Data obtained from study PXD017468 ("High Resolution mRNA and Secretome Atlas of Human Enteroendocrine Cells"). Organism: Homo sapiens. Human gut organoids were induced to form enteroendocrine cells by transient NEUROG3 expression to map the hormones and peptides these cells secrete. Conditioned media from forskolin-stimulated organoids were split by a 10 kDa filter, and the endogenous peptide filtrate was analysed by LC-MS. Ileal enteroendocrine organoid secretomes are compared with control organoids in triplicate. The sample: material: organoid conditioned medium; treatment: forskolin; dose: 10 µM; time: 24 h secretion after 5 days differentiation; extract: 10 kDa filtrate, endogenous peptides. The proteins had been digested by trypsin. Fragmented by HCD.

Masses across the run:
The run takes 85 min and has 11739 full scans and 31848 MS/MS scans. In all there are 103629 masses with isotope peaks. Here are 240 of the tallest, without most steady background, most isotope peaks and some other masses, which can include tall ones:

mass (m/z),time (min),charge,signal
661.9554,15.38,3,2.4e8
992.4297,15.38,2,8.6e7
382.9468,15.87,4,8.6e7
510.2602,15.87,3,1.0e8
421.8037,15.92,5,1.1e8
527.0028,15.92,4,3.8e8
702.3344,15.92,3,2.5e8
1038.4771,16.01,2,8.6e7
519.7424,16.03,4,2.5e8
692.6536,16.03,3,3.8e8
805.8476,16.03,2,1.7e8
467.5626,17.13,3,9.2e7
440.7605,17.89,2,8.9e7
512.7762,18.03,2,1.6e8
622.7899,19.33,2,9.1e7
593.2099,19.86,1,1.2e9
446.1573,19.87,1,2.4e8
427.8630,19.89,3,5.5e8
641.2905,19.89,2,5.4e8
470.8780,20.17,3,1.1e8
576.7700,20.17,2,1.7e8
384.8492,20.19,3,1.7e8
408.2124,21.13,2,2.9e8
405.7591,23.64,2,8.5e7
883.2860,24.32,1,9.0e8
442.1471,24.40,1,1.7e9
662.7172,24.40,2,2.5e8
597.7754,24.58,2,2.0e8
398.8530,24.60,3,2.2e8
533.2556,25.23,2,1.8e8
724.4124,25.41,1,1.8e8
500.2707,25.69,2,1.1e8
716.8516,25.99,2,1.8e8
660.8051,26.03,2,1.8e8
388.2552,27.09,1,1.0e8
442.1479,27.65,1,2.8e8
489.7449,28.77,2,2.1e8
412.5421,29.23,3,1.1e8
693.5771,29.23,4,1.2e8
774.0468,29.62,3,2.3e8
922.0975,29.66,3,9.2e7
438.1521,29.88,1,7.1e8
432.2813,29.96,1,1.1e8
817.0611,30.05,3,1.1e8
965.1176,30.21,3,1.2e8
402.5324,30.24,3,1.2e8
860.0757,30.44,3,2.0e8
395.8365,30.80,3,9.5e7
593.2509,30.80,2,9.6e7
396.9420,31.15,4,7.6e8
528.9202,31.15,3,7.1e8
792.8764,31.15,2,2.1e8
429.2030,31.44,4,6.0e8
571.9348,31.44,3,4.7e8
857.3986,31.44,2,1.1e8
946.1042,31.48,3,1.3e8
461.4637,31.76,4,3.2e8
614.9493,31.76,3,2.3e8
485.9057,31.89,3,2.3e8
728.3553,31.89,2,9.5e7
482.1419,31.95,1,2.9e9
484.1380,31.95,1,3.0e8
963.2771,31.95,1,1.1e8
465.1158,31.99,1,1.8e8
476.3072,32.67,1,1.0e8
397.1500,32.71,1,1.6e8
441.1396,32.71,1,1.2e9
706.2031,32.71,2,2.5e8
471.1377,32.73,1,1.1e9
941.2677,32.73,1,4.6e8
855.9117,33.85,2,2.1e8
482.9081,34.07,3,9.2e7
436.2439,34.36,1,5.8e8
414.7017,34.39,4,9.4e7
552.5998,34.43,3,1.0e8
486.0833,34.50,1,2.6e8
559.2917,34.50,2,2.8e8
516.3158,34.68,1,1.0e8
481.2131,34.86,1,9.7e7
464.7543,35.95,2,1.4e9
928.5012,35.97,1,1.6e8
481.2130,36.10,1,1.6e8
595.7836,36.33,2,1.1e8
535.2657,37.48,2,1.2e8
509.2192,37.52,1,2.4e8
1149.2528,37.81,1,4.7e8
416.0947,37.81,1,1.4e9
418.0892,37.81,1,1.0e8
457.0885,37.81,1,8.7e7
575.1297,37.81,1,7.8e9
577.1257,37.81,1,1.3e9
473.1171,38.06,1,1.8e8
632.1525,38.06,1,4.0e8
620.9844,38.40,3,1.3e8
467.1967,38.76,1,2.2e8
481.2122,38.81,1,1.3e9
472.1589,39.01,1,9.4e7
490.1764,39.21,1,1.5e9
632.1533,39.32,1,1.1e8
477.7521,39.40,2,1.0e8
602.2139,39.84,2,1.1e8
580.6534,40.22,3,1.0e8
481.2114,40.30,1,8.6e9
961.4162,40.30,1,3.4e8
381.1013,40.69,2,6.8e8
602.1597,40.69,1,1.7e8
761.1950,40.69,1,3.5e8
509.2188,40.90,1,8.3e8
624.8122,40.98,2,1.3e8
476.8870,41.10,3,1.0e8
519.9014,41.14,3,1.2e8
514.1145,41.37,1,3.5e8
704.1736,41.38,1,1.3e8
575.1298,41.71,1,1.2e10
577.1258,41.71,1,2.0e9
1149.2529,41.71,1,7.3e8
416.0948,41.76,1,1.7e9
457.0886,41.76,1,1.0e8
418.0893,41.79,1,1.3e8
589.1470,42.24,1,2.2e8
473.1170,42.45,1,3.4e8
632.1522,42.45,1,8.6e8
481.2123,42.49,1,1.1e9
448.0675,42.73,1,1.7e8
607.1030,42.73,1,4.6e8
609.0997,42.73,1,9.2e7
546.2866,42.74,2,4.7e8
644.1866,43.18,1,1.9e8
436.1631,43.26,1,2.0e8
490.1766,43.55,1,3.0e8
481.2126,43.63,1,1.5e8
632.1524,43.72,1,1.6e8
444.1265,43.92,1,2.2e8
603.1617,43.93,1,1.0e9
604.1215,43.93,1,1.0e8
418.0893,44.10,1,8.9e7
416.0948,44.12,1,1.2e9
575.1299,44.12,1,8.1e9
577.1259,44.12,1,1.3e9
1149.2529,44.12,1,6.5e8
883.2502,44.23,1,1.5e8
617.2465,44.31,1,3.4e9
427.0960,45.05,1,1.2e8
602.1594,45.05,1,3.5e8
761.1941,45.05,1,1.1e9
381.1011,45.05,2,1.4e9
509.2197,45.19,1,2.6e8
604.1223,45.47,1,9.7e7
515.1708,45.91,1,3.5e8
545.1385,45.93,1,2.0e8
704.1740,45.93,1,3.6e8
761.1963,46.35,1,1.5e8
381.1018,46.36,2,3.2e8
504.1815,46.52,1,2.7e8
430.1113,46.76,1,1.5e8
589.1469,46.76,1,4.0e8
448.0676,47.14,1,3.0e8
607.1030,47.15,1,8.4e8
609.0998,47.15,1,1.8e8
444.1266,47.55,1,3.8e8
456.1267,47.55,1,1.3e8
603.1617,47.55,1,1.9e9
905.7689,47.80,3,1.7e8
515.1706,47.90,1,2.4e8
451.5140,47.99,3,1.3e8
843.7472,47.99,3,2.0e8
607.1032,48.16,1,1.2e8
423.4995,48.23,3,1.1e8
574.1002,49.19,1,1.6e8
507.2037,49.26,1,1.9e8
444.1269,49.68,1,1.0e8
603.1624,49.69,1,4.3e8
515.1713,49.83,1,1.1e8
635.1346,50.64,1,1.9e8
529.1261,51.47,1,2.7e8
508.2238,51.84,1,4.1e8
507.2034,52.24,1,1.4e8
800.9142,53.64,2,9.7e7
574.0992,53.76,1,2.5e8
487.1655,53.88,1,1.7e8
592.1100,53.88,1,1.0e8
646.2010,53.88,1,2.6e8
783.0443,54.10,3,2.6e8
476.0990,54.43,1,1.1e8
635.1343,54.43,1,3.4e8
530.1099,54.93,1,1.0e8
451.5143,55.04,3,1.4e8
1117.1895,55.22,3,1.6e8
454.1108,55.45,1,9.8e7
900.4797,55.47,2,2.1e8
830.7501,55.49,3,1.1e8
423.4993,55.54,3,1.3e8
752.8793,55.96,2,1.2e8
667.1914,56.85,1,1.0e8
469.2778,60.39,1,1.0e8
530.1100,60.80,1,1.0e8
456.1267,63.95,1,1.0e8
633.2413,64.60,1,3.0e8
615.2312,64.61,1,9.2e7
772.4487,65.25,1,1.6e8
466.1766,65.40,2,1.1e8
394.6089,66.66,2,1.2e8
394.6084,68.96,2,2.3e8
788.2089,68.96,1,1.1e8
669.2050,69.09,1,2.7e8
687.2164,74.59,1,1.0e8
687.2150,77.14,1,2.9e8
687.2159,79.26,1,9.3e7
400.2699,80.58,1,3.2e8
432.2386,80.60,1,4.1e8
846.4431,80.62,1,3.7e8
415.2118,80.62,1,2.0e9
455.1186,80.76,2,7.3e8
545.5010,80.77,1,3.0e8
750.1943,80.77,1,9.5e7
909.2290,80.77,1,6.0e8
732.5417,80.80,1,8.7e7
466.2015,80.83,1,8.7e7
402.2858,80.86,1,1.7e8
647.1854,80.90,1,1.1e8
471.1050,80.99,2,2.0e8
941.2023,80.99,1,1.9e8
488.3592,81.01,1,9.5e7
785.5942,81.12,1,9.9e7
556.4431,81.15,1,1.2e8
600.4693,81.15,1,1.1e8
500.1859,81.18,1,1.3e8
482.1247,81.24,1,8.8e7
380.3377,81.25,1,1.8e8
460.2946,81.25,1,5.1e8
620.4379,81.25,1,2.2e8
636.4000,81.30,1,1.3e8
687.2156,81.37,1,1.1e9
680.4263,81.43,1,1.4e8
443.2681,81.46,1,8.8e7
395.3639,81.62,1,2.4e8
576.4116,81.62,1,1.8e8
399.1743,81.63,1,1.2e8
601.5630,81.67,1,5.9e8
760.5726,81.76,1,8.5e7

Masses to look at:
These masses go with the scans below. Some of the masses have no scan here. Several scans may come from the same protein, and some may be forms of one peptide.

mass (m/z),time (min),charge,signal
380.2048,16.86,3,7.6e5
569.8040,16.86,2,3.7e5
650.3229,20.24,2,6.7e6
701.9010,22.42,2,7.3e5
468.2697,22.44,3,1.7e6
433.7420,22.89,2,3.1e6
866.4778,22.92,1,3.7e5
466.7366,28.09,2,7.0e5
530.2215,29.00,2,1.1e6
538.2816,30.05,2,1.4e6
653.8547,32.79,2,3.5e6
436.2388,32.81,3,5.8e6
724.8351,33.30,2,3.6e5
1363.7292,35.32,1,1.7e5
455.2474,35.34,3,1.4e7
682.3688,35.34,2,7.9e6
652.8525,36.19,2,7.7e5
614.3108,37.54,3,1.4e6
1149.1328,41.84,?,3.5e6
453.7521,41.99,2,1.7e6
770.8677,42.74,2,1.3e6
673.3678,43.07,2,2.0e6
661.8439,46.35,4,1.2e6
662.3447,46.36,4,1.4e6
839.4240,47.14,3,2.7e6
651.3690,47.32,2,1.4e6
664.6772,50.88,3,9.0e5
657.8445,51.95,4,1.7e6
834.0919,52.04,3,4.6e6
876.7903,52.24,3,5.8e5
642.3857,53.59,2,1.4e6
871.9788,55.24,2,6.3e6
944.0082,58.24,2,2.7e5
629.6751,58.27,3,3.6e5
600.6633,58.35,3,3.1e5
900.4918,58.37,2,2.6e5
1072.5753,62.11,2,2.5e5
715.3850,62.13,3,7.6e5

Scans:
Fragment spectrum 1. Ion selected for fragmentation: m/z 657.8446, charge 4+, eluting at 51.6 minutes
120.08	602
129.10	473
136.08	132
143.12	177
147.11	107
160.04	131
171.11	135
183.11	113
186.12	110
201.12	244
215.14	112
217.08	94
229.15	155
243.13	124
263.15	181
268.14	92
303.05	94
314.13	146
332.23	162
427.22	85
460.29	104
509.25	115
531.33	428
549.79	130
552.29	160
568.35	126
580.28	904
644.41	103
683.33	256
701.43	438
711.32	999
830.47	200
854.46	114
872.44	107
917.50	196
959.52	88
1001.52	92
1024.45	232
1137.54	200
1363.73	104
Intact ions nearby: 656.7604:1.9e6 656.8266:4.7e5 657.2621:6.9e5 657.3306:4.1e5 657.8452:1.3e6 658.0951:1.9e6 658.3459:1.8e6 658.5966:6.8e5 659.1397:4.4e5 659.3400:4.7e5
Best candidate: [Gln->pyro-Glu]-QRPSGAMPSEIKGLEFSEGLAQGKK
Chance of being right: 99%
Fragment assignments: 120.08 (imm. F), 129.10 (y1-H2O), 143.12 (int(GL-CO)), 147.11 (y1), 171.11 (int(GL)), 186.12 (int(KG)), 215.14 (int(EI-CO)), 217.08 (int(SE)), 243.13 (int(EI)), 268.14 (b2), 314.13 (int(PSE)), 332.23 (y3), 427.22 (int(PSEI)), 460.29 (y4), 509.25 (b5), 531.33 (y5), 552.29 (a6), 580.28 (b6), 644.41 (y6), 683.33 (a7), 701.43 (y7), 711.32 (b7), 830.47 (y8), 917.50 (y9), 959.52 (y18++), 1024.45 (b10), 1137.54 (b11), 1363.73 (y13)

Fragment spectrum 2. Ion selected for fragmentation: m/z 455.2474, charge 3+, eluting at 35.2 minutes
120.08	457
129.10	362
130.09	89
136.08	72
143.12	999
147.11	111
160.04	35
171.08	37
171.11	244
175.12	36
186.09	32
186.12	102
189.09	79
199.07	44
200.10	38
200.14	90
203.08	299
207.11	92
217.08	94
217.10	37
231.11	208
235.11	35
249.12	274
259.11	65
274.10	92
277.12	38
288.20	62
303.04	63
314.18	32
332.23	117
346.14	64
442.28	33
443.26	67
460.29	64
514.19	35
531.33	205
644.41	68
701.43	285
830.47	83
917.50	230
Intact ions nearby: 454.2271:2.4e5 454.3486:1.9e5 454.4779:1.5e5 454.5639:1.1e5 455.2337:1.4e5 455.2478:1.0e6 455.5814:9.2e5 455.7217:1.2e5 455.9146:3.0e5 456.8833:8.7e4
Compared with scan 1, this peptide measures about 1264.63 Da lighter. Shared peaks include that scan's y1, y3, y4, y5, y6, y7, y8 and y9.
Best candidate: GLEFSEGLAQGKK
Chance of being right: 99%
Fragment assignments: 120.08 (imm. F), 129.10 (y1-H2O), 130.09 (y1-NH3), 143.12 (a2), 147.11 (y1), 171.11 (b2), 186.12 (int(GK)), 189.09 (int(SE-CO)), 199.07 (int(SE-H2O)), 200.10 (int(AQ)), 207.11 (int(FS-CO)), 217.08 (int(SE)), 217.10 (int(FS-H2O)), 235.11 (int(FS)), 249.12 (int(EF-CO)), 259.11 (int(EF-H2O)), 274.10 (int(SEG)), 277.12 (int(EF)), 314.18 (int(QGK)), 332.23 (y3), 442.28 (y4-H2O), 443.26 (y4-NH3), 460.29 (y4), 531.33 (y5), 644.41 (y6), 701.43 (y7), 830.47 (y8), 917.50 (y9)

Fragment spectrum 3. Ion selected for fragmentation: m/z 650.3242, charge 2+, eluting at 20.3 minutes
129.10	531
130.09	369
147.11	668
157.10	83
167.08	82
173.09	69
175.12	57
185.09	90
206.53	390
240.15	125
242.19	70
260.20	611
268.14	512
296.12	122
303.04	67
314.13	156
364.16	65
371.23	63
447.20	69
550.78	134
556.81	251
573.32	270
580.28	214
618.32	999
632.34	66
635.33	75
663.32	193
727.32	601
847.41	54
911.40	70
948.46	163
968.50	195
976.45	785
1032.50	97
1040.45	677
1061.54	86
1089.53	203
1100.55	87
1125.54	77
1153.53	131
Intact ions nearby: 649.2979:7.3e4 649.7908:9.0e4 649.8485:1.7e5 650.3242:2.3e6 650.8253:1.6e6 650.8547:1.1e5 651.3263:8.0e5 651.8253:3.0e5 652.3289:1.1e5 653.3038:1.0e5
Against scan 1, this peptide measures about 1328.72 Da lighter. Recurring here: scan 1's b2, b6 and y1.
Best candidate: [Gln->pyro-Glu]-QRPSGAM[Oxidation]PSEIK
Chance of being right: 99%
Fragment assignments: 129.10 (y1-H2O), 130.09 (y1-NH3), 147.11 (y1), 157.10 (int(PS-CO)), 167.08 (int(PS-H2O)), 185.09 (int(PS)), 240.15 (a2), 242.19 (y2-H2O), 260.20 (y2), 268.14 (b2), 296.12 (int(PSE-H2O)), 314.13 (int(PSE)), 364.16 (b7++), 371.23 (y3-H2O), 447.20 (b9-H2O++), 573.32 (y5), 580.28 (b6), 618.32 (p-CH4SO++), 663.32 (b7-CH4SO), 727.32 (b7), 847.41 (b9-CH4SO), 911.40 (b9), 968.50 (y10-CH4SO), 976.45 (b10-CH4SO), 1032.50 (y10), 1040.45 (b10), 1089.53 (b11-CH4SO), 1125.54 (a11), 1153.53 (b11)

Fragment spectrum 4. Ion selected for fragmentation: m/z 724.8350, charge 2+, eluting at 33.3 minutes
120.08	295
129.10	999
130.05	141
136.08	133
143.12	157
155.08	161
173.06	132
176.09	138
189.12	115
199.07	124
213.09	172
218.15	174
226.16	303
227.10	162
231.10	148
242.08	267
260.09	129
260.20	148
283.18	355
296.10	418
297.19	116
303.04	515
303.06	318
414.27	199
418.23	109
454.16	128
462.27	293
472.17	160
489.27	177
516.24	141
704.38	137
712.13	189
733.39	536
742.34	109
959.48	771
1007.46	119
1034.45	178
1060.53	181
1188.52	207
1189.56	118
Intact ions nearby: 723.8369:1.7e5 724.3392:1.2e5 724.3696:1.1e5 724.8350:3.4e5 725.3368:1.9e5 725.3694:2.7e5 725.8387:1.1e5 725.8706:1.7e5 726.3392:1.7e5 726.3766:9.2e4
Best candidate: DGSETPEPFAAEAK
Chance of being right: 99%
Fragment assignments: 120.08 (imm. F), 129.10 (y1-H2O), 173.06 (b2), 218.15 (y2), 242.08 (b3-H2O), 260.09 (b3), 418.23 (y4), 472.17 (b5-H2O), 489.27 (y5), 516.24 (int(PFAAE)), 733.39 (y7), 959.48 (y9), 1060.53 (y10)

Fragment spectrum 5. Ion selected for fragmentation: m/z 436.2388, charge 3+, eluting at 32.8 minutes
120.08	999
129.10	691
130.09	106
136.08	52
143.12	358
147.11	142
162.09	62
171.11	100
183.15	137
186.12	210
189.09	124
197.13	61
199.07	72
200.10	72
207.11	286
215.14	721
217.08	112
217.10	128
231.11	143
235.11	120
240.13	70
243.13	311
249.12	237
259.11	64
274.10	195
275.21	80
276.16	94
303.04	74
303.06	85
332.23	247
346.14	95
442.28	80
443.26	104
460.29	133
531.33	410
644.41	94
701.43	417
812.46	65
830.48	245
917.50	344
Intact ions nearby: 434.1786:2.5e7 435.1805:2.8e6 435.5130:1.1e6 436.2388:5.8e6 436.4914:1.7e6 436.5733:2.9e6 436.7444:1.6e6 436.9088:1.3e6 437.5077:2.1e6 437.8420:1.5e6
Relative to scan 2, this peptide measures about 57.03 Da lighter. Shared peaks include that scan's y1, y3, y4, y5, y6, y7, y8 and y9.
Best candidate: LEFSEGLAQGKK
Chance of being right: 99%
Fragment assignments: 120.08 (imm. F), 129.10 (y1-H2O), 130.09 (y1-NH3), 143.12 (int(GL-CO)), 147.11 (y1), 171.11 (int(GL)), 186.12 (int(GK)), 189.09 (int(SE-CO)), 199.07 (int(SE-H2O)), 200.10 (int(AQ)), 207.11 (int(FS-CO)), 215.14 (a2), 217.08 (int(SE)), 217.10 (int(FS-H2O)), 235.11 (int(FS)), 243.13 (b2), 274.10 (int(SEG)), 275.21 (y2), 332.23 (y3), 442.28 (y4-H2O), 443.26 (y4-NH3), 460.29 (y4), 531.33 (y5), 644.41 (y6), 701.43 (y7), 812.46 (y8-H2O), 830.48 (y8), 917.50 (y9)

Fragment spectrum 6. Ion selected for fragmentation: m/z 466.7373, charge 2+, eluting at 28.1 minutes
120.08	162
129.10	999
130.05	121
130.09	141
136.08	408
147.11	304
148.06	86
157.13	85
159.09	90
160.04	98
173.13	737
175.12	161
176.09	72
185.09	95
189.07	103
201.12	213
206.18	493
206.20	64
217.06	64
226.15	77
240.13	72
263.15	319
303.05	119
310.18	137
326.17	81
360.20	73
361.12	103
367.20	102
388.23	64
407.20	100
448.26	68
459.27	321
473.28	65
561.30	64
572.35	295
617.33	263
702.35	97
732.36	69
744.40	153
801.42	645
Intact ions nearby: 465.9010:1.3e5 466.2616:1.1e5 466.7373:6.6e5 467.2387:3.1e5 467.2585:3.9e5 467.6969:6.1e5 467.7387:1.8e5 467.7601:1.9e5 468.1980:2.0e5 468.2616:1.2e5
Best candidate: MGGDIANRV
Chance of being right: 99%
Fragment assignments: 189.07 (b2), 361.12 (b4), 388.23 (y3), 459.27 (y4), 572.35 (y5), 744.40 (y7), 801.42 (y8)

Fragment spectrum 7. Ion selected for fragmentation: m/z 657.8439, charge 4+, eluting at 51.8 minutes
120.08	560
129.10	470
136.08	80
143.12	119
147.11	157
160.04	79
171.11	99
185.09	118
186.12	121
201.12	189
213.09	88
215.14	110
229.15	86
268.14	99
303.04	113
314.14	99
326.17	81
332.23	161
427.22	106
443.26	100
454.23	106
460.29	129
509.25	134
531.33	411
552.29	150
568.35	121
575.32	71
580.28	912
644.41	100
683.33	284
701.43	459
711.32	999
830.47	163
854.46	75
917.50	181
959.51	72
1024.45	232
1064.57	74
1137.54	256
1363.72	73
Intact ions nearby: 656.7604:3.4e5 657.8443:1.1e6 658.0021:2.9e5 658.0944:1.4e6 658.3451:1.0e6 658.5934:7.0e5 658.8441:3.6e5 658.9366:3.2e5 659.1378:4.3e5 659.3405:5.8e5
Same precursor as scan 1 and at about the same time. Recurring here: that scan's y4, y5, y6, y7, y8, y9, y13 and y18++.
Best candidate: [Gln->pyro-Glu]-QRPSGAMPSEIKGLEFSEGLAQGKK
Chance of being right: 99%
Fragment assignments: 120.08 (imm. F), 129.10 (y1-H2O), 143.12 (int(GL-CO)), 147.11 (y1), 171.11 (int(GL)), 185.09 (int(PS)), 186.12 (int(KG)), 268.14 (b2), 314.14 (int(PSE)), 332.23 (y3), 427.22 (int(PSEI)), 443.26 (y4-NH3), 460.29 (y4), 509.25 (b5), 531.33 (y5), 552.29 (a6), 580.28 (b6), 644.41 (y6), 683.33 (a7), 701.43 (y7), 711.32 (b7), 830.47 (y8), 917.50 (y9), 959.51 (y18++), 1024.45 (b10), 1064.57 (y10), 1137.54 (b11), 1363.72 (y13)

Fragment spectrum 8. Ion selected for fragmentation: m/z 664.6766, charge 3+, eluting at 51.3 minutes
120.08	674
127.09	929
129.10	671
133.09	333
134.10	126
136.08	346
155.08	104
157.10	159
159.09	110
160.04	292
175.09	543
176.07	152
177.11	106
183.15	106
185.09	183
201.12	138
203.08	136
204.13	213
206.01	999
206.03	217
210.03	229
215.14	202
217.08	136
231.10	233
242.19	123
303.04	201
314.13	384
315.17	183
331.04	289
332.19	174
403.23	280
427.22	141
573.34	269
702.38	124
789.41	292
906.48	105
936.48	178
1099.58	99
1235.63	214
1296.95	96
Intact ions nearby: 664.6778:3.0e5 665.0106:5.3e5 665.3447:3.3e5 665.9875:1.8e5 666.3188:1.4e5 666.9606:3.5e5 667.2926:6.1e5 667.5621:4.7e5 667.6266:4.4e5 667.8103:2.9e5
Best candidate: AMPSEIKGLEFSEGLAQGK
Chance of being right: 99%
Fragment assignments: 120.08 (imm. F), 129.10 (y1-H2O), 175.09 (a2), 203.08 (b2), 204.13 (y2), 314.13 (int(PSE)), 315.17 (y3-NH3), 332.19 (y3), 403.23 (y4), 427.22 (int(PSEI)), 573.34 (y6), 702.38 (y7), 789.41 (y8), 936.48 (y9), 1235.63 (y12)

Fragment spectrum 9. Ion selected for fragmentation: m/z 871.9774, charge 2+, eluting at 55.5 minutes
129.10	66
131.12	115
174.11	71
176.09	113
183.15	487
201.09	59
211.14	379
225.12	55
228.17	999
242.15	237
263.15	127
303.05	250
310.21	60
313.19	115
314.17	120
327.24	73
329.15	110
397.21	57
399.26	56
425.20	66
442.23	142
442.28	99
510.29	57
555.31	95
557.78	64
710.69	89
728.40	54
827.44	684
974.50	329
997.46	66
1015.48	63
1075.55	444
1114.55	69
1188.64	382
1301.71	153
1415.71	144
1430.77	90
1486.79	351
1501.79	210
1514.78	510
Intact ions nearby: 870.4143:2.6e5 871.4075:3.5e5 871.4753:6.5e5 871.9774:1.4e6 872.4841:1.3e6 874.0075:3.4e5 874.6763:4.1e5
Best candidate: IQAELLTFPNSSPGLR
Chance of being right: 99%
Fragment assignments: 201.09 (int(AE)), 225.12 (b2-NH3), 242.15 (b2), 313.19 (b3), 314.17 (int(AEL)), 329.15 (int(QAE)), 425.20 (b4-NH3), 442.23 (b4), 442.28 (y4), 555.31 (b5), 827.44 (y8), 974.50 (y9), 1075.55 (y10), 1188.64 (y11), 1301.71 (y12), 1430.77 (y13), 1501.79 (y14)

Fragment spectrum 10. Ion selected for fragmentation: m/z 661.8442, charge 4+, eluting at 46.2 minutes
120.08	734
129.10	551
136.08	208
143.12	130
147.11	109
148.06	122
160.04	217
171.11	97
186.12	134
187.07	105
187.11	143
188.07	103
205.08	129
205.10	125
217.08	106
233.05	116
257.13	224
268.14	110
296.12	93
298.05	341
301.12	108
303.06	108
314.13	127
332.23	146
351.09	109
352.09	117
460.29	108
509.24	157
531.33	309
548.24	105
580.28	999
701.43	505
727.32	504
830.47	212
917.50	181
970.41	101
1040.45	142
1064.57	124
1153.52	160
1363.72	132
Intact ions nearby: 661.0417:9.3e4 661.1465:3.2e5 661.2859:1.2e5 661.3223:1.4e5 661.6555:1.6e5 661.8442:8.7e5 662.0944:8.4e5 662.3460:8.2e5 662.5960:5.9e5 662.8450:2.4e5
Compared with scan 1, this peptide measures about 16.00 Da heavier. The peaks in common include scan 1's y1, y3, y4, y5, y7, y8, y9 and y13. Moved by the same mass: that scan's b7 to 727.32, b10 to 1040.45, b11 to 1153.52.
Best candidate: [Gln->pyro-Glu]-QRPSGAM[Oxidation]PSEIKGLEFSEGLAQGKK
Chance of being right: 99%
Fragment assignments: 120.08 (imm. F), 129.10 (y1-H2O), 143.12 (int(GL-CO)), 147.11 (y1), 171.11 (int(GL)), 186.12 (int(KG)), 187.07 (int(EG)), 217.08 (int(SE)), 268.14 (b2), 296.12 (int(PSE-H2O)), 314.13 (int(PSE)), 332.23 (y3), 460.29 (y4), 509.24 (b5), 531.33 (y5), 580.28 (b6), 701.43 (y7), 727.32 (b7), 830.47 (y8), 917.50 (y9), 1040.45 (b10), 1064.57 (y10), 1153.52 (b11), 1363.72 (y13)

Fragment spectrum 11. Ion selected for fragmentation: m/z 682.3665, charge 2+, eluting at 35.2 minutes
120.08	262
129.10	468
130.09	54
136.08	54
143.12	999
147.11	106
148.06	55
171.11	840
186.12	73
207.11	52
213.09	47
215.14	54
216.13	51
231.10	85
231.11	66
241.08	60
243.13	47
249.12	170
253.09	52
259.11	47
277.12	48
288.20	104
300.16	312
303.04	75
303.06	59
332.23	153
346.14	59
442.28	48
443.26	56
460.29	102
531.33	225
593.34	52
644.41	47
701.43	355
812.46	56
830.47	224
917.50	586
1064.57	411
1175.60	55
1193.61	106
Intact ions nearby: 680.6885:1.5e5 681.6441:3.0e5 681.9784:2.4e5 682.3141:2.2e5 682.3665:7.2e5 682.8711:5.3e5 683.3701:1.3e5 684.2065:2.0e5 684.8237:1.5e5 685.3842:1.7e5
The same neutral mass as scan 2, in a different charge state and at about the same time. Shared peaks include that scan's y1, y3, y4, y5, y6, y7, y8 and y9.
Best candidate: GLEFSEGLAQGKK
Chance of being right: 99%
Fragment assignments: 120.08 (imm. F), 129.10 (y1-H2O), 130.09 (y1-NH3), 143.12 (a2), 147.11 (y1), 171.11 (b2), 186.12 (int(GK)), 215.14 (int(LE-CO)), 243.13 (int(LE)), 249.12 (int(EF-CO)), 259.11 (int(EF-H2O)), 277.12 (int(EF)), 300.16 (b3), 332.23 (y3), 442.28 (y4-H2O), 443.26 (y4-NH3), 460.29 (y4), 531.33 (y5), 644.41 (y6), 701.43 (y7), 812.46 (y8-H2O), 830.47 (y8), 917.50 (y9), 1064.57 (y10), 1175.60 (y11-H2O), 1193.61 (y11)

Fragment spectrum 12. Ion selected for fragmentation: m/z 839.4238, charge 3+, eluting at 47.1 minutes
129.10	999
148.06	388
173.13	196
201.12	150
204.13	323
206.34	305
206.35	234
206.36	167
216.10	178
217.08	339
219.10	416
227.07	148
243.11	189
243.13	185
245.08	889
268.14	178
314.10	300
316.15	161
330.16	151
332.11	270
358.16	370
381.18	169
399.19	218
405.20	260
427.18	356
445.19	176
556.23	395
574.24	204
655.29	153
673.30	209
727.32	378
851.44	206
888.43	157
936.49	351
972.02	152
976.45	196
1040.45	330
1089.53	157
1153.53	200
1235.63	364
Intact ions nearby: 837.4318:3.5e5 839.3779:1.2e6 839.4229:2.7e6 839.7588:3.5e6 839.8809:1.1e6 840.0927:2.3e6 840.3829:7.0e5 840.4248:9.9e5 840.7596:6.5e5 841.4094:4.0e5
Relative to scan 10, the neutral mass is about 128.10 Da lighter. The peaks in common include that scan's b2, b7, b10 and b11. Moved by the same mass: that scan's y3 to 204.13 (y2 here), y10 to 936.49 (y9 here), y13 to 1235.63 (y12 here).
Best candidate: [Gln->pyro-Glu]-QRPSGAM[Oxidation]PSEIKGLEFSEGLAQGK
Chance of being right: 90%
Fragment assignments: 129.10 (y1-H2O), 204.13 (y2), 268.14 (b2), 727.32 (b7), 936.49 (y9), 976.45 (b10-CH4SO), 1040.45 (b10), 1089.53 (b11-CH4SO), 1153.53 (b11), 1235.63 (y12)

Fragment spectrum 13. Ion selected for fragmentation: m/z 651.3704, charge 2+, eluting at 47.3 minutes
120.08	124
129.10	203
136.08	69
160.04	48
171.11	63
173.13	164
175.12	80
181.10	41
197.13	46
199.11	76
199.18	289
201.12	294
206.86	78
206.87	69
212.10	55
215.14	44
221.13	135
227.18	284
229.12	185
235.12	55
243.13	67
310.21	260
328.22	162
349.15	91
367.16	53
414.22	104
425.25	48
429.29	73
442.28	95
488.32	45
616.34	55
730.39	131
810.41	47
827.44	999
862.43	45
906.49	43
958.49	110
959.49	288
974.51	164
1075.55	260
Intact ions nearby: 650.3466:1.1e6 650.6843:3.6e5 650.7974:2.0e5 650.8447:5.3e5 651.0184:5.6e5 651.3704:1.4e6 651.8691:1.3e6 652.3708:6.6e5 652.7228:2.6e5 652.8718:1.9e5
Against scan 9, this peptide measures about 441.21 Da lighter. The peaks in common include that scan's y4, y8, y9 and y10.
Best candidate: LLTFPNSSPGLR
Chance of being right: 90%
Fragment assignments: 120.08 (imm. F), 171.11 (int(GL)), 175.12 (y1), 197.13 (int(LT-H2O)), 199.18 (a2), 212.10 (int(PN)), 215.14 (int(LT)), 227.18 (b2), 310.21 (b3-H2O), 328.22 (b3), 414.22 (y8++), 425.25 (y4-NH3), 442.28 (y4), 616.34 (y6), 730.39 (y7), 810.41 (y8-NH3), 827.44 (y8), 974.51 (y9), 1075.55 (y10)

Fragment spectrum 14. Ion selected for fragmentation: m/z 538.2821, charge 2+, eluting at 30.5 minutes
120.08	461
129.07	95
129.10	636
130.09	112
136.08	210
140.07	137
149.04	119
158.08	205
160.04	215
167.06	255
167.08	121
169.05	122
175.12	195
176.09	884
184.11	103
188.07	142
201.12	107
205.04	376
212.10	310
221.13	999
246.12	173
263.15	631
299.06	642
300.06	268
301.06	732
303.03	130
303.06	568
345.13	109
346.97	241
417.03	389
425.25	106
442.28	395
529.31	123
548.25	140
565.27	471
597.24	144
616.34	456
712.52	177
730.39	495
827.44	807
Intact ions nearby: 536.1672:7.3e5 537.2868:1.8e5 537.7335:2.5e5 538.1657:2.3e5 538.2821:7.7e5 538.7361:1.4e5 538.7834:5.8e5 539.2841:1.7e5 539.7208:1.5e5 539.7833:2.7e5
Against scan 13, the neutral mass is about 226.18 Da lighter. Shared peaks include scan 13's y1, y4, y6, y7 and y8.
Best candidate: TFPNSSPGLR
Chance of being right: 99%
Fragment assignments: 120.08 (imm. F), 175.12 (y1), 221.13 (a2), 425.25 (y4-NH3), 442.28 (y4), 529.31 (y5), 616.34 (y6), 730.39 (y7), 827.44 (y8)

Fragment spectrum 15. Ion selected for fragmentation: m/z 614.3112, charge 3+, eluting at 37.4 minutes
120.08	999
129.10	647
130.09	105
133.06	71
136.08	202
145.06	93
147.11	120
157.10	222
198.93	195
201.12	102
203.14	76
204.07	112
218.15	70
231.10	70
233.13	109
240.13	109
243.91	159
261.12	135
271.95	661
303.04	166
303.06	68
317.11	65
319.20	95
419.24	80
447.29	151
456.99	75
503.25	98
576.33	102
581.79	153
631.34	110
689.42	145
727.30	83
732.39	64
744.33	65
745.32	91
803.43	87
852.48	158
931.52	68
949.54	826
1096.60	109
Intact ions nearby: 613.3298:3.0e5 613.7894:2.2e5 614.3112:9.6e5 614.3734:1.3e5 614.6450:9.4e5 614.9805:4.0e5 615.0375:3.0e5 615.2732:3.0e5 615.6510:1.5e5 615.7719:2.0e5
Best candidate: VGSGDTNNFPYLEKTAK
Chance of being right: 99%
Fragment assignments: 120.08 (imm. F), 129.10 (a2), 130.09 (y1-NH3), 136.08 (imm. Y), 145.06 (int(GS)), 147.11 (y1), 157.10 (b2), 201.12 (y2-NH3), 218.15 (y2), 233.13 (int(PY-CO)), 261.12 (int(PY)), 317.11 (int(GSGD)), 319.20 (y3), 447.29 (y4), 503.25 (int(PYLE)), 576.33 (y5), 631.34 (int(PYLEK)), 689.42 (y6), 727.30 (b8-H2O), 732.39 (int(PYLEKT)), 745.32 (b8), 852.48 (y7), 931.52 (y8-H2O), 949.54 (y8), 1096.60 (y9)

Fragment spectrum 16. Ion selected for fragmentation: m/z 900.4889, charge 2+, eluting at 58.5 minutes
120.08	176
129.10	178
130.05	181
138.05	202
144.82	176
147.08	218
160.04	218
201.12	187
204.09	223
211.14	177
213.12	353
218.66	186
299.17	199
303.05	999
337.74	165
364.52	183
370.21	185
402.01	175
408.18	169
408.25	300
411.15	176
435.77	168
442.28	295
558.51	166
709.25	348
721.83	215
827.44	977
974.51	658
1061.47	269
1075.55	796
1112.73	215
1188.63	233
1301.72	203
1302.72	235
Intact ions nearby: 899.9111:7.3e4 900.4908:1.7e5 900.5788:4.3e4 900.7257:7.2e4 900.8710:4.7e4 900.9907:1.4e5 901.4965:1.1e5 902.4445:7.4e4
Relative to scan 9, this peptide measures about 57.02 Da heavier. Recurring here: that scan's y4, y8, y9, y10, y11 and y12. Shifted by that mass: scan 9's b2 to 299.17 (b3 here), b3 to 370.21 (b4 here).
Best candidate: GIQAELLTFPNSSPGLR
Chance of being right: 99%
Fragment assignments: 120.08 (imm. F), 299.17 (b3), 370.21 (b4), 442.28 (y4), 827.44 (y8), 974.51 (y9), 1075.55 (y10), 1188.63 (y11), 1301.72 (y12)

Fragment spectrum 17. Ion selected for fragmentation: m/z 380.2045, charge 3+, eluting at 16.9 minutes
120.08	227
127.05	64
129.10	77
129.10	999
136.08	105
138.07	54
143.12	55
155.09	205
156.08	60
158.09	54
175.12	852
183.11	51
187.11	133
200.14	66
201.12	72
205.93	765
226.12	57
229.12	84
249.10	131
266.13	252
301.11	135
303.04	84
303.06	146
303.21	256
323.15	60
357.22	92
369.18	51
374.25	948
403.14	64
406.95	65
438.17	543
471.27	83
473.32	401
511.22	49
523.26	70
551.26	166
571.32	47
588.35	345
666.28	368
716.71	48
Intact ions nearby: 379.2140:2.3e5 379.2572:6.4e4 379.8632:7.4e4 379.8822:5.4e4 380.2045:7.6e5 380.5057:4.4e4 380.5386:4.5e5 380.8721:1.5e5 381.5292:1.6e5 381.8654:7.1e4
Best candidate: HQGDLDVAKR
Chance of being right: 99%
Fragment assignments: 158.09 (y1-NH3), 175.12 (y1), 200.14 (int(AK)), 201.12 (int(DL-CO)), 229.12 (int(DL)), 249.10 (b2-NH3), 266.13 (b2), 301.11 (int(QGD)), 303.21 (y2), 323.15 (b3), 357.22 (y3-NH3), 374.25 (y3), 438.17 (b4), 473.32 (y4), 523.26 (a5), 551.26 (b5), 571.32 (y5-NH3), 588.35 (y5), 666.28 (b6)

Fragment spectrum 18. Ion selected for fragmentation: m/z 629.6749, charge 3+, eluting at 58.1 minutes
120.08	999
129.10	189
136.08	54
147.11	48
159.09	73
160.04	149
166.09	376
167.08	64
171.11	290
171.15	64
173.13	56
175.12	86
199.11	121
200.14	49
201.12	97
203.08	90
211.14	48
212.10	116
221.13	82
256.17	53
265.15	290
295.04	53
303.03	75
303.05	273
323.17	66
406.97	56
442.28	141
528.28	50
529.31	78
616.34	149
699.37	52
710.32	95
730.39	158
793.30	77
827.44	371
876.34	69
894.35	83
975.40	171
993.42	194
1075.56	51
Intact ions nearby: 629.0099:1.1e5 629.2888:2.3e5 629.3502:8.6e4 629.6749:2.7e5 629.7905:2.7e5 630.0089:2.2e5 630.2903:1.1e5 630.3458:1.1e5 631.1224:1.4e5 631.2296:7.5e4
Compared with scan 16, the neutral mass is about 87.04 Da heavier. Recurring here: that scan's y4, y8 and y10.
Best candidate: SGIQAELLTFPNSSPGLR
Chance of being right: 90%
Fragment assignments: 120.08 (imm. F), 171.11 (int(GI)), 175.12 (y1), 212.10 (int(PN)), 442.28 (y4), 529.31 (y5), 616.34 (y6), 699.37 (b7), 730.39 (y7), 827.44 (y8), 1075.56 (y10)

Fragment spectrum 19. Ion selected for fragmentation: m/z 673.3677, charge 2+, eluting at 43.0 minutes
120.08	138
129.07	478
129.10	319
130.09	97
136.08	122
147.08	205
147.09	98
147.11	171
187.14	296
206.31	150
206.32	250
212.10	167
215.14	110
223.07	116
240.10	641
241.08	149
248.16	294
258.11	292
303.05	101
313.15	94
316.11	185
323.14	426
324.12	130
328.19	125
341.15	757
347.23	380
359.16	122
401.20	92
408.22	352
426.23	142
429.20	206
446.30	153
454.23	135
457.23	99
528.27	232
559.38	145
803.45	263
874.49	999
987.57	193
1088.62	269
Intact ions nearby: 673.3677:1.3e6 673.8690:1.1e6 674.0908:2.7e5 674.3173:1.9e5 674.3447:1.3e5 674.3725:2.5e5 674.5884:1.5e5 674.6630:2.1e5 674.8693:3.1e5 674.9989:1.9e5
Best candidate: EQTIAEDLVVTK
Chance of being right: 99%
Fragment assignments: 129.10 (y1-H2O), 130.09 (y1-NH3), 147.11 (y1), 187.14 (int(TI-CO)), 215.14 (int(TI)), 240.10 (b2-H2O), 241.08 (b2-NH3), 248.16 (y2), 258.11 (b2), 316.11 (int(AED)), 328.19 (int(DLV)), 341.15 (b3-H2O), 347.23 (y3), 359.16 (b3), 429.20 (int(IAED)), 446.30 (y4), 454.23 (b4-H2O), 457.23 (int(EDLV)), 559.38 (y5), 803.45 (y7), 874.49 (y8), 987.57 (y9), 1088.62 (y10)

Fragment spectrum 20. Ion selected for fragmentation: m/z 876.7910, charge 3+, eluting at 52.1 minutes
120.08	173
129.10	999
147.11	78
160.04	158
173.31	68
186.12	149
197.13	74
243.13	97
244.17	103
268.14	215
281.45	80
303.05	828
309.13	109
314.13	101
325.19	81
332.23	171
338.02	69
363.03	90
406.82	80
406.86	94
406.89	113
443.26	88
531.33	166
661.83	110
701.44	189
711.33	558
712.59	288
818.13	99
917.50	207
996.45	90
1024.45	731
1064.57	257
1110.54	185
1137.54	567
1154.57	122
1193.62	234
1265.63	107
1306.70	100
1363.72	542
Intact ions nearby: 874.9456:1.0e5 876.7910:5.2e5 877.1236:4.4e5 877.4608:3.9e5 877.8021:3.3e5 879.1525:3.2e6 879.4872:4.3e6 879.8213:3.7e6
The same neutral mass as scan 1, in a different charge state. The peaks in common include scan 1's b10, b11, y1, y3, y5, y7, y9 and y13.
Best candidate: [Gln->pyro-Glu]-QRPSGAMPSEIKGLEFSEGLAQGKK
Chance of being right: 99%
Fragment assignments: 120.08 (imm. F), 129.10 (y1-H2O), 147.11 (y1), 186.12 (int(KG)), 243.13 (int(EI)), 268.14 (b2), 314.13 (int(PSE)), 332.23 (y3), 443.26 (y4-NH3), 531.33 (y5), 661.83 (b13++), 701.44 (y7), 711.33 (b7), 917.50 (y9), 996.45 (a10), 1024.45 (b10), 1064.57 (y10), 1137.54 (b11), 1193.62 (y11), 1265.63 (b12), 1306.70 (y12), 1363.72 (y13)

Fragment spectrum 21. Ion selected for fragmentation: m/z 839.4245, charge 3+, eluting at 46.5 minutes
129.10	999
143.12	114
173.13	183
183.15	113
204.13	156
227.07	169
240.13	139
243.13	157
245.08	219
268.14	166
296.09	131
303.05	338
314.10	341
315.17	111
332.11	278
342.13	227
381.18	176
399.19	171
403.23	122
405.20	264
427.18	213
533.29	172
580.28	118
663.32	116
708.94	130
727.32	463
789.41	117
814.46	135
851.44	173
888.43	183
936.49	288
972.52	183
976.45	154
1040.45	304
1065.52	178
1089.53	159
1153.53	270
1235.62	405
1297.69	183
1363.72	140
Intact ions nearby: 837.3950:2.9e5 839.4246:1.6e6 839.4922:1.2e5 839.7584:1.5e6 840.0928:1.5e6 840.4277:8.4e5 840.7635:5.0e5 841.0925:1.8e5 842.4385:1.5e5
The same precursor as scan 12. Recurring here: scan 12's b2, b7, b10, b11, y2 and y12.
Best candidate: [Gln->pyro-Glu]-QRPSGAM[Oxidation]PSEIKGLEFSEGLAQGK
Chance of being right: 90%
Fragment assignments: 129.10 (y1-H2O), 204.13 (y2), 268.14 (b2), 315.17 (y3-NH3), 403.23 (y4), 580.28 (b6), 663.32 (b7-CH4SO), 727.32 (b7), 789.41 (y8), 976.45 (b10-CH4SO), 1040.45 (b10), 1065.52 (y10), 1089.53 (b11-CH4SO), 1153.53 (b11), 1235.62 (y12), 1363.72 (y13)

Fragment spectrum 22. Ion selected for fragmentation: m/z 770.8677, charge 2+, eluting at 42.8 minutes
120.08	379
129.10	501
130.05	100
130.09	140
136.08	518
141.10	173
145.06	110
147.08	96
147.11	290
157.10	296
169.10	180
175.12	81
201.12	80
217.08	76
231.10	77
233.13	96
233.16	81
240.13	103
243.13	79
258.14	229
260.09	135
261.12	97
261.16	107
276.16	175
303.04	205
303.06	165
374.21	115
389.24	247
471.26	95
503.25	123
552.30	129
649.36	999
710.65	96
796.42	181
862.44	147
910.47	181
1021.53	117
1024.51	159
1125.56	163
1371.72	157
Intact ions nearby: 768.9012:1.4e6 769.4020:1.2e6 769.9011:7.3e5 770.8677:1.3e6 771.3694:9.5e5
Relative to scan 15, this peptide measures about 300.19 Da lighter. The peaks in common include scan 15's b2 and y1. Moved by the same mass: scan 15's y6 to 389.24 (y3 here), y7 to 552.30 (y4 here), y8 to 649.36 (y5 here), y9 to 796.42 (y6 here).
Best candidate: VGSGDTNNFPYLEK
Chance of being right: 99%
Fragment assignments: 120.08 (imm. F), 129.10 (a2), 130.09 (y1-NH3), 136.08 (imm. Y), 145.06 (int(GS)), 147.11 (y1), 157.10 (b2), 217.08 (int(DT)), 233.13 (int(PY-CO)), 243.13 (int(LE)), 258.14 (y2-H2O), 260.09 (int(SGD)), 261.12 (int(PY)), 276.16 (y2), 374.21 (int(PYL)), 389.24 (y3), 503.25 (int(PYLE)), 552.30 (y4), 649.36 (y5), 796.42 (y6), 910.47 (y7), 1024.51 (y8), 1125.56 (y9)

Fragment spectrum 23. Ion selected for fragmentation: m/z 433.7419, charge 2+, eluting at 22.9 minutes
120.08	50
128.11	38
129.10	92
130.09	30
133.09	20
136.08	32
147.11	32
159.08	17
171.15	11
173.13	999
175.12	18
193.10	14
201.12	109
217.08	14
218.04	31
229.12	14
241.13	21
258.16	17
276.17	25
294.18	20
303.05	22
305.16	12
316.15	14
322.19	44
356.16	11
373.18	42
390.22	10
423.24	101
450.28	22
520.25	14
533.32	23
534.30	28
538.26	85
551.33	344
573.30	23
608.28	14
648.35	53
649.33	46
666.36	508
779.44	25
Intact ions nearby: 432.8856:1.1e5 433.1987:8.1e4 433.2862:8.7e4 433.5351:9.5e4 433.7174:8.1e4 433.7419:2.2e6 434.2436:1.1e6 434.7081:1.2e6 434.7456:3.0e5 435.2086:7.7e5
Best candidate: SLDTRFK
Chance of being right: 99%
Fragment assignments: 120.08 (imm. F), 129.10 (y1-H2O), 130.09 (y1-NH3), 147.11 (y1), 173.13 (a2), 201.12 (b2), 217.08 (int(DT)), 229.12 (int(LD)), 258.16 (int(TR)), 276.17 (y4++), 294.18 (y2), 316.15 (b3), 373.18 (int(DTR)), 390.22 (y6++), 450.28 (y3), 520.25 (int(DTRF)), 533.32 (y4-H2O), 534.30 (y4-NH3), 551.33 (y4), 573.30 (b5), 648.35 (y5-H2O), 649.33 (y5-NH3), 666.36 (y5), 779.44 (y6)

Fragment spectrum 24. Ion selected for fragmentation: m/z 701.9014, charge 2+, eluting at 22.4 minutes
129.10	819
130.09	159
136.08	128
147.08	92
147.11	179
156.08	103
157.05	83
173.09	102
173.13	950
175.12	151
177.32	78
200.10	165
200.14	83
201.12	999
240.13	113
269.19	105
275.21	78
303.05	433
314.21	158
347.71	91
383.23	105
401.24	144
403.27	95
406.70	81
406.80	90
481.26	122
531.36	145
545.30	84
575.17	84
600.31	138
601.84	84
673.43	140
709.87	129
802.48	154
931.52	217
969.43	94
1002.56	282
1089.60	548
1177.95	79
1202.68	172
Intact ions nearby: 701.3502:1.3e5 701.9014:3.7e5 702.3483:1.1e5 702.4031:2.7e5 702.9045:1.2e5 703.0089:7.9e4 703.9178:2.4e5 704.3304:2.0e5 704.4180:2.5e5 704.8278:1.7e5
Best candidate: SLLSAEEAAKQKK
Chance of being right: 99%
Fragment assignments: 129.10 (y1-H2O), 130.09 (y1-NH3), 147.11 (y1), 173.13 (a2), 200.14 (int(AK)), 201.12 (b2), 275.21 (y2), 314.21 (b3), 383.23 (b4-H2O), 401.24 (b4), 403.27 (y3), 531.36 (y4), 545.30 (y10++), 601.84 (y11++), 673.43 (y6), 802.48 (y7), 931.52 (y8), 1002.56 (y9), 1089.60 (y10), 1202.68 (y11)

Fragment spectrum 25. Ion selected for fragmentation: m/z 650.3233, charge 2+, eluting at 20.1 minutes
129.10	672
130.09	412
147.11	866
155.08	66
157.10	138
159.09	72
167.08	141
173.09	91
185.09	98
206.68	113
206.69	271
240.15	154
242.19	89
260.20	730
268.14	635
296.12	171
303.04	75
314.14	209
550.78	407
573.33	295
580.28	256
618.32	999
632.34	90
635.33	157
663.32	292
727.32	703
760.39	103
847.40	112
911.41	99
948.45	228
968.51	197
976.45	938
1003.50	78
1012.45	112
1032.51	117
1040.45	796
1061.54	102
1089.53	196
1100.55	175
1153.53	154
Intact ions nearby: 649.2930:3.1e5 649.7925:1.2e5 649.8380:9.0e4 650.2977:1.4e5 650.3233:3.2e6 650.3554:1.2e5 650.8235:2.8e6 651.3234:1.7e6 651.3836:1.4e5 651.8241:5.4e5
Same precursor as scan 3 and at about the same time. Shared peaks include that scan's b7, b9, b10, b11, y1, y2, y5 and y10.
Best candidate: [Gln->pyro-Glu]-QRPSGAM[Oxidation]PSEIK
Chance of being right: 99%
Fragment assignments: 129.10 (y1-H2O), 130.09 (y1-NH3), 147.11 (y1), 157.10 (int(PS-CO)), 167.08 (int(PS-H2O)), 185.09 (int(PS)), 240.15 (a2), 242.19 (y2-H2O), 260.20 (y2), 268.14 (b2), 296.12 (int(PSE-H2O)), 314.14 (int(PSE)), 573.33 (y5), 580.28 (b6), 618.32 (p-CH4SO++), 663.32 (b7-CH4SO), 727.32 (b7), 847.40 (b9-CH4SO), 911.41 (b9), 968.51 (y10-CH4SO), 976.45 (b10-CH4SO), 1012.45 (a10), 1032.51 (y10), 1040.45 (b10), 1089.53 (b11-CH4SO), 1153.53 (b11)

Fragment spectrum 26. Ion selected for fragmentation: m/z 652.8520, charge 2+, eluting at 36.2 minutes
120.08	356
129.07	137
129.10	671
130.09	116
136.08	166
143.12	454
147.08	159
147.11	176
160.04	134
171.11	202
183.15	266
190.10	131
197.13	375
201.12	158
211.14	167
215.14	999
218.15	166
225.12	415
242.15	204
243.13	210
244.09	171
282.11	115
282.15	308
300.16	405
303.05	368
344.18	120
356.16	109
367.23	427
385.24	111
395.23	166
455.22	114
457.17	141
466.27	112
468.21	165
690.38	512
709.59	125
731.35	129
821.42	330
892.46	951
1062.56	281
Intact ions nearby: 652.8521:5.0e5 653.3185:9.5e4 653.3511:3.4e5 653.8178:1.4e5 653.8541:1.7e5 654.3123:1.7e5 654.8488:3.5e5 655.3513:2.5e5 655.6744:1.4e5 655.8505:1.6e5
Best candidate: EIGIAMGSGTAVAK
Chance of being right: 99%
Fragment assignments: 129.10 (y1-H2O), 130.09 (y1-NH3), 143.12 (int(IG-CO)), 147.11 (y1), 171.11 (int(IG)), 201.12 (y2-NH3), 215.14 (a2), 218.15 (y2), 225.12 (b2-H2O), 242.15 (int(GIA)), 243.13 (b2), 282.15 (b3-H2O), 300.16 (b3), 395.23 (b4-H2O), 466.27 (b5-H2O), 690.38 (y8), 821.42 (y9), 892.46 (y10), 1062.56 (y12)

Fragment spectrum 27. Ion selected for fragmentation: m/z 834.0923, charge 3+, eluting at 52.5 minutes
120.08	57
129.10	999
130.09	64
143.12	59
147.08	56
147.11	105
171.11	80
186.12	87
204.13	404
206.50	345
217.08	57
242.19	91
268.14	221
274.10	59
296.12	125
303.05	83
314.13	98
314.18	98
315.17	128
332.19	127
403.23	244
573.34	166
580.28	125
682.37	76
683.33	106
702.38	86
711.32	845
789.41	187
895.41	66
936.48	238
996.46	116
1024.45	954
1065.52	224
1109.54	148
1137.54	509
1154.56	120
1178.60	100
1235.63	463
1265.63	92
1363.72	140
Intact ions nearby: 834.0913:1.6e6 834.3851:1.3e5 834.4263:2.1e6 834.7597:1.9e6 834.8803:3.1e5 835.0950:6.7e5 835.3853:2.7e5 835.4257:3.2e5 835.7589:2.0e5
Relative to scan 12, this peptide measures about 15.99 Da lighter. Recurring here: that scan's b2, y2, y9 and y12. Shifted by that mass: that scan's b7 to 711.32, b10 to 1024.45, b11 to 1137.54.
Best candidate: [Gln->pyro-Glu]-QRPSGAMPSEIKGLEFSEGLAQGK
Chance of being right: 99%
Fragment assignments: 120.08 (imm. F), 129.10 (y1-H2O), 130.09 (y1-NH3), 143.12 (int(GL-CO)), 147.11 (y1), 171.11 (int(GL)), 186.12 (y2-H2O), 204.13 (y2), 217.08 (int(SE)), 242.19 (int(IK)), 268.14 (b2), 274.10 (int(SEG)), 296.12 (int(PSE-H2O)), 314.13 (int(PSE)), 314.18 (y3-H2O), 315.17 (y3-NH3), 332.19 (y3), 403.23 (y4), 573.34 (y6), 580.28 (b6), 682.37 (y13++), 683.33 (a7), 702.38 (y7), 711.32 (b7), 789.41 (y8), 895.41 (b9), 936.48 (y9), 996.46 (a10), 1024.45 (b10), 1065.52 (y10), 1109.54 (a11), 1137.54 (b11), 1178.60 (y11), 1235.63 (y12), 1265.63 (b12), 1363.72 (y13)

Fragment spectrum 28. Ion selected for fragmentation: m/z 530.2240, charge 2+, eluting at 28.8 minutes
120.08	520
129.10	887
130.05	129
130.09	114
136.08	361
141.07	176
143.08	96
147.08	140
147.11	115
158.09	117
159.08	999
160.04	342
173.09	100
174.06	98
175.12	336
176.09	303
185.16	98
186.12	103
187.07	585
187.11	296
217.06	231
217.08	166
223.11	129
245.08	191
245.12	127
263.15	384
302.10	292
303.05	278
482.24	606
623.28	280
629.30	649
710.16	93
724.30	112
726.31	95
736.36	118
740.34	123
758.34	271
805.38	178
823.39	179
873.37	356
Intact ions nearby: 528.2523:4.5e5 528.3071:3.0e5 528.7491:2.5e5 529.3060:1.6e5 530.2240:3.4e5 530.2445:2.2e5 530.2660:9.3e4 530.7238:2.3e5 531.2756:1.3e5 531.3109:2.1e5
Best candidate: DADEFGYSR
Chance of being right: 99%
Fragment assignments: 120.08 (imm. F), 136.08 (imm. Y), 158.09 (y1-NH3), 159.08 (a2), 175.12 (y1), 187.07 (b2), 217.08 (int(DE-CO)), 245.08 (int(DE)), 245.12 (y2-NH3), 302.10 (b3), 482.24 (y4), 629.30 (y5), 740.34 (y6-H2O), 758.34 (y6), 873.37 (y7)

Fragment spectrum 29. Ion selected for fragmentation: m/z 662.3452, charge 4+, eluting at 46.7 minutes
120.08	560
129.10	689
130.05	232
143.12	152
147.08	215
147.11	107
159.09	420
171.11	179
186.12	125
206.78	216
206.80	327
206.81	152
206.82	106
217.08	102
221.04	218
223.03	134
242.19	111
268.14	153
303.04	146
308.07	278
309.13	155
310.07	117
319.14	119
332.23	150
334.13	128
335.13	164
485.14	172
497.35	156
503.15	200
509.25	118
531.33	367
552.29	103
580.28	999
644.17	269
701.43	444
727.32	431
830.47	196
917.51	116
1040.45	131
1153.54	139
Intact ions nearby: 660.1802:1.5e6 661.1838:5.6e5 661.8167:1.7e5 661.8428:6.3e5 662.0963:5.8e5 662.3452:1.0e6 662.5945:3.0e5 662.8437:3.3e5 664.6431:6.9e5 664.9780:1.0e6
Compared with scan 20, the neutral mass is about 18.00 Da heavier. Shared peaks include scan 20's y1, y3, y5, y7 and y9.
Best candidate: Q[Deamidated]RPSGAMPSEIKGLEFSEGLAQGKK
Chance of being right: 80%
Next best: QRPSGAMPSEIKGLEFSEGLAQGKK isolated at M+1 (confidence 10%)
Fragment assignments under the best match: 120.08 (imm. F), 129.10 (y1-H2O), 147.11 (y1), 268.14 (b2-H2O), 332.23 (y3), 509.25 (b5-H2O), 531.33 (y5), 580.28 (b6-H2O), 701.43 (y7), 830.47 (y8), 917.51 (y9)

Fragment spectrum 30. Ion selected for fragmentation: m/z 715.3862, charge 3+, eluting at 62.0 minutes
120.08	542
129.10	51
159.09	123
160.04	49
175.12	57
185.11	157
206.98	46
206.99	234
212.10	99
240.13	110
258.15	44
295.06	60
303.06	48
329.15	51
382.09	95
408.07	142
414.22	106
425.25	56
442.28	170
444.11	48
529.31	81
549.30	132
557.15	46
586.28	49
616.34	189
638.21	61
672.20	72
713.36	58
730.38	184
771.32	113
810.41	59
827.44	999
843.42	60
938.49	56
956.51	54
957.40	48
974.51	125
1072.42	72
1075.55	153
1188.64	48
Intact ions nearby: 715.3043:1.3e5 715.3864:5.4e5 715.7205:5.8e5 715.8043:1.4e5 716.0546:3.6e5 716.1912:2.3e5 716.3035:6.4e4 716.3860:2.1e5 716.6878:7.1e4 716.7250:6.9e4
Compared with scan 18, the neutral mass is about 257.13 Da heavier. Shared peaks include scan 18's y1, y4, y5, y6, y7, y8 and y10. Moved by the same mass: that scan's b7 to 956.51 (b10 here).
Best candidate: ASVSGIQAELLTFPNSSPGLR
Chance of being right: 99%
Fragment assignments: 120.08 (imm. F), 175.12 (y1), 212.10 (int(PN)), 240.13 (b3-H2O), 258.15 (b3), 329.15 (int(QAE)), 414.22 (y8++), 425.25 (y4-NH3), 442.28 (y4), 529.31 (y5), 616.34 (y6), 713.36 (y7-NH3), 730.38 (y7), 810.41 (y8-NH3), 827.44 (y8), 843.42 (b9), 938.49 (b10-H2O), 956.51 (b10), 974.51 (y9), 1075.55 (y10), 1188.64 (y11)

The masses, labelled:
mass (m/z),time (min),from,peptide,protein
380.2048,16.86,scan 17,HQGDLDVAKR,NANS
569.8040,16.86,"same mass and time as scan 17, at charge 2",HQGDLDVAKR,NANS
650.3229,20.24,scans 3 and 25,[Gln->pyro-Glu]-QRPSGAM[Oxidation]PSEIK,NOG
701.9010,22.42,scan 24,SLLSAEEAAKQKK,SND1
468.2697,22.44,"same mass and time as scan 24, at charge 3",SLLSAEEAAKQKK,SND1
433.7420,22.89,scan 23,SLDTRFK,CDH1
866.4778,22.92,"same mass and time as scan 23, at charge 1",SLDTRFK,CDH1
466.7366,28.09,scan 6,MGGDIANRV,PA2G4
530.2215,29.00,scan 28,DADEFGYSR,SND1
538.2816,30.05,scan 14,TFPNSSPGLR,CDH1
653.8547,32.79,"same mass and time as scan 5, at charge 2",LEFSEGLAQGKK,NOG
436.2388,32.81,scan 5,LEFSEGLAQGKK,NOG
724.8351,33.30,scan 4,DGSETPEPFAAEAK,SND1
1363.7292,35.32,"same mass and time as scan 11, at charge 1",GLEFSEGLAQGKK,NOG
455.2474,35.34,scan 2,GLEFSEGLAQGKK,NOG
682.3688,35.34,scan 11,GLEFSEGLAQGKK,NOG
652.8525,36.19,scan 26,EIGIAMGSGTAVAK,ATP2A1 (or a close relative)
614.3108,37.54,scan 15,VGSGDTNNFPYLEKTAK,NANS
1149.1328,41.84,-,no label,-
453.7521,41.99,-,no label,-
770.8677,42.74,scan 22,VGSGDTNNFPYLEK,NANS
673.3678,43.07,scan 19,EQTIAEDLVVTK,PA2G4
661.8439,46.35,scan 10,[Gln->pyro-Glu]-QRPSGAM[Oxidation]PSEIKGLEFSEGLAQGKK,NOG
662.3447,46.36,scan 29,Q[Deamidated]RPSGAMPSEIKGLEFSEGLAQGKK (uncertain),NOG
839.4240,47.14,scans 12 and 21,[Gln->pyro-Glu]-QRPSGAM[Oxidation]PSEIKGLEFSEGLAQGK,NOG
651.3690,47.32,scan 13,LLTFPNSSPGLR,CDH1
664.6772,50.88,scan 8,AMPSEIKGLEFSEGLAQGK,NOG
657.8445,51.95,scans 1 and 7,[Gln->pyro-Glu]-QRPSGAMPSEIKGLEFSEGLAQGKK,NOG
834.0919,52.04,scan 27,[Gln->pyro-Glu]-QRPSGAMPSEIKGLEFSEGLAQGK,NOG
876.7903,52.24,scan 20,[Gln->pyro-Glu]-QRPSGAMPSEIKGLEFSEGLAQGKK,NOG
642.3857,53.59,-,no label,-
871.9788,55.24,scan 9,IQAELLTFPNSSPGLR,CDH1
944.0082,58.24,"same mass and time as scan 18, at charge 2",SGIQAELLTFPNSSPGLR,CDH1
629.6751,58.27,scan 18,SGIQAELLTFPNSSPGLR,CDH1
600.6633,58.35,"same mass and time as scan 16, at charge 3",GIQAELLTFPNSSPGLR,CDH1
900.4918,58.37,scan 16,GIQAELLTFPNSSPGLR,CDH1
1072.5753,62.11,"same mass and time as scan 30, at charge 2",ASVSGIQAELLTFPNSSPGLR,CDH1
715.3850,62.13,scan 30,ASVSGIQAELLTFPNSSPGLR,CDH1

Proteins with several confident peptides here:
- Scans 1, 2, 3, 5, 7, 8, 10, 11, 12, 20, 21, 25, 27 and 29: 6 peptides of Noggin (NOG, Q13253). These scans cover residues 110-134 of its 232 residues.
- Scans 4, 24 and 28: 3 peptides of Staphylococcal nuclease domain-containing protein 1 (SND1, Q7KZF4). These scans cover residues 236-249, 642-654 and 902-910 of its 910 residues.
- Scans 6 and 19: 2 peptides of Proliferation-associated protein 2G4 (PA2G4, Q9UQ80). These scans cover residues 9-20 and 23-31 of its 394 residues.
- Scans 9, 13, 14, 16, 18, 23 and 30: 7 peptides of Cadherin-1 (CDH1, P12830). These scans cover residues 70-76 and 130-150 of its 882 residues.
- Scans 15, 17 and 22: 3 peptides of N-acetylneuraminate-9-phosphate synthase (NANS, Q9NR45). These scans cover residues 29-38 and 132-148 of its 359 residues.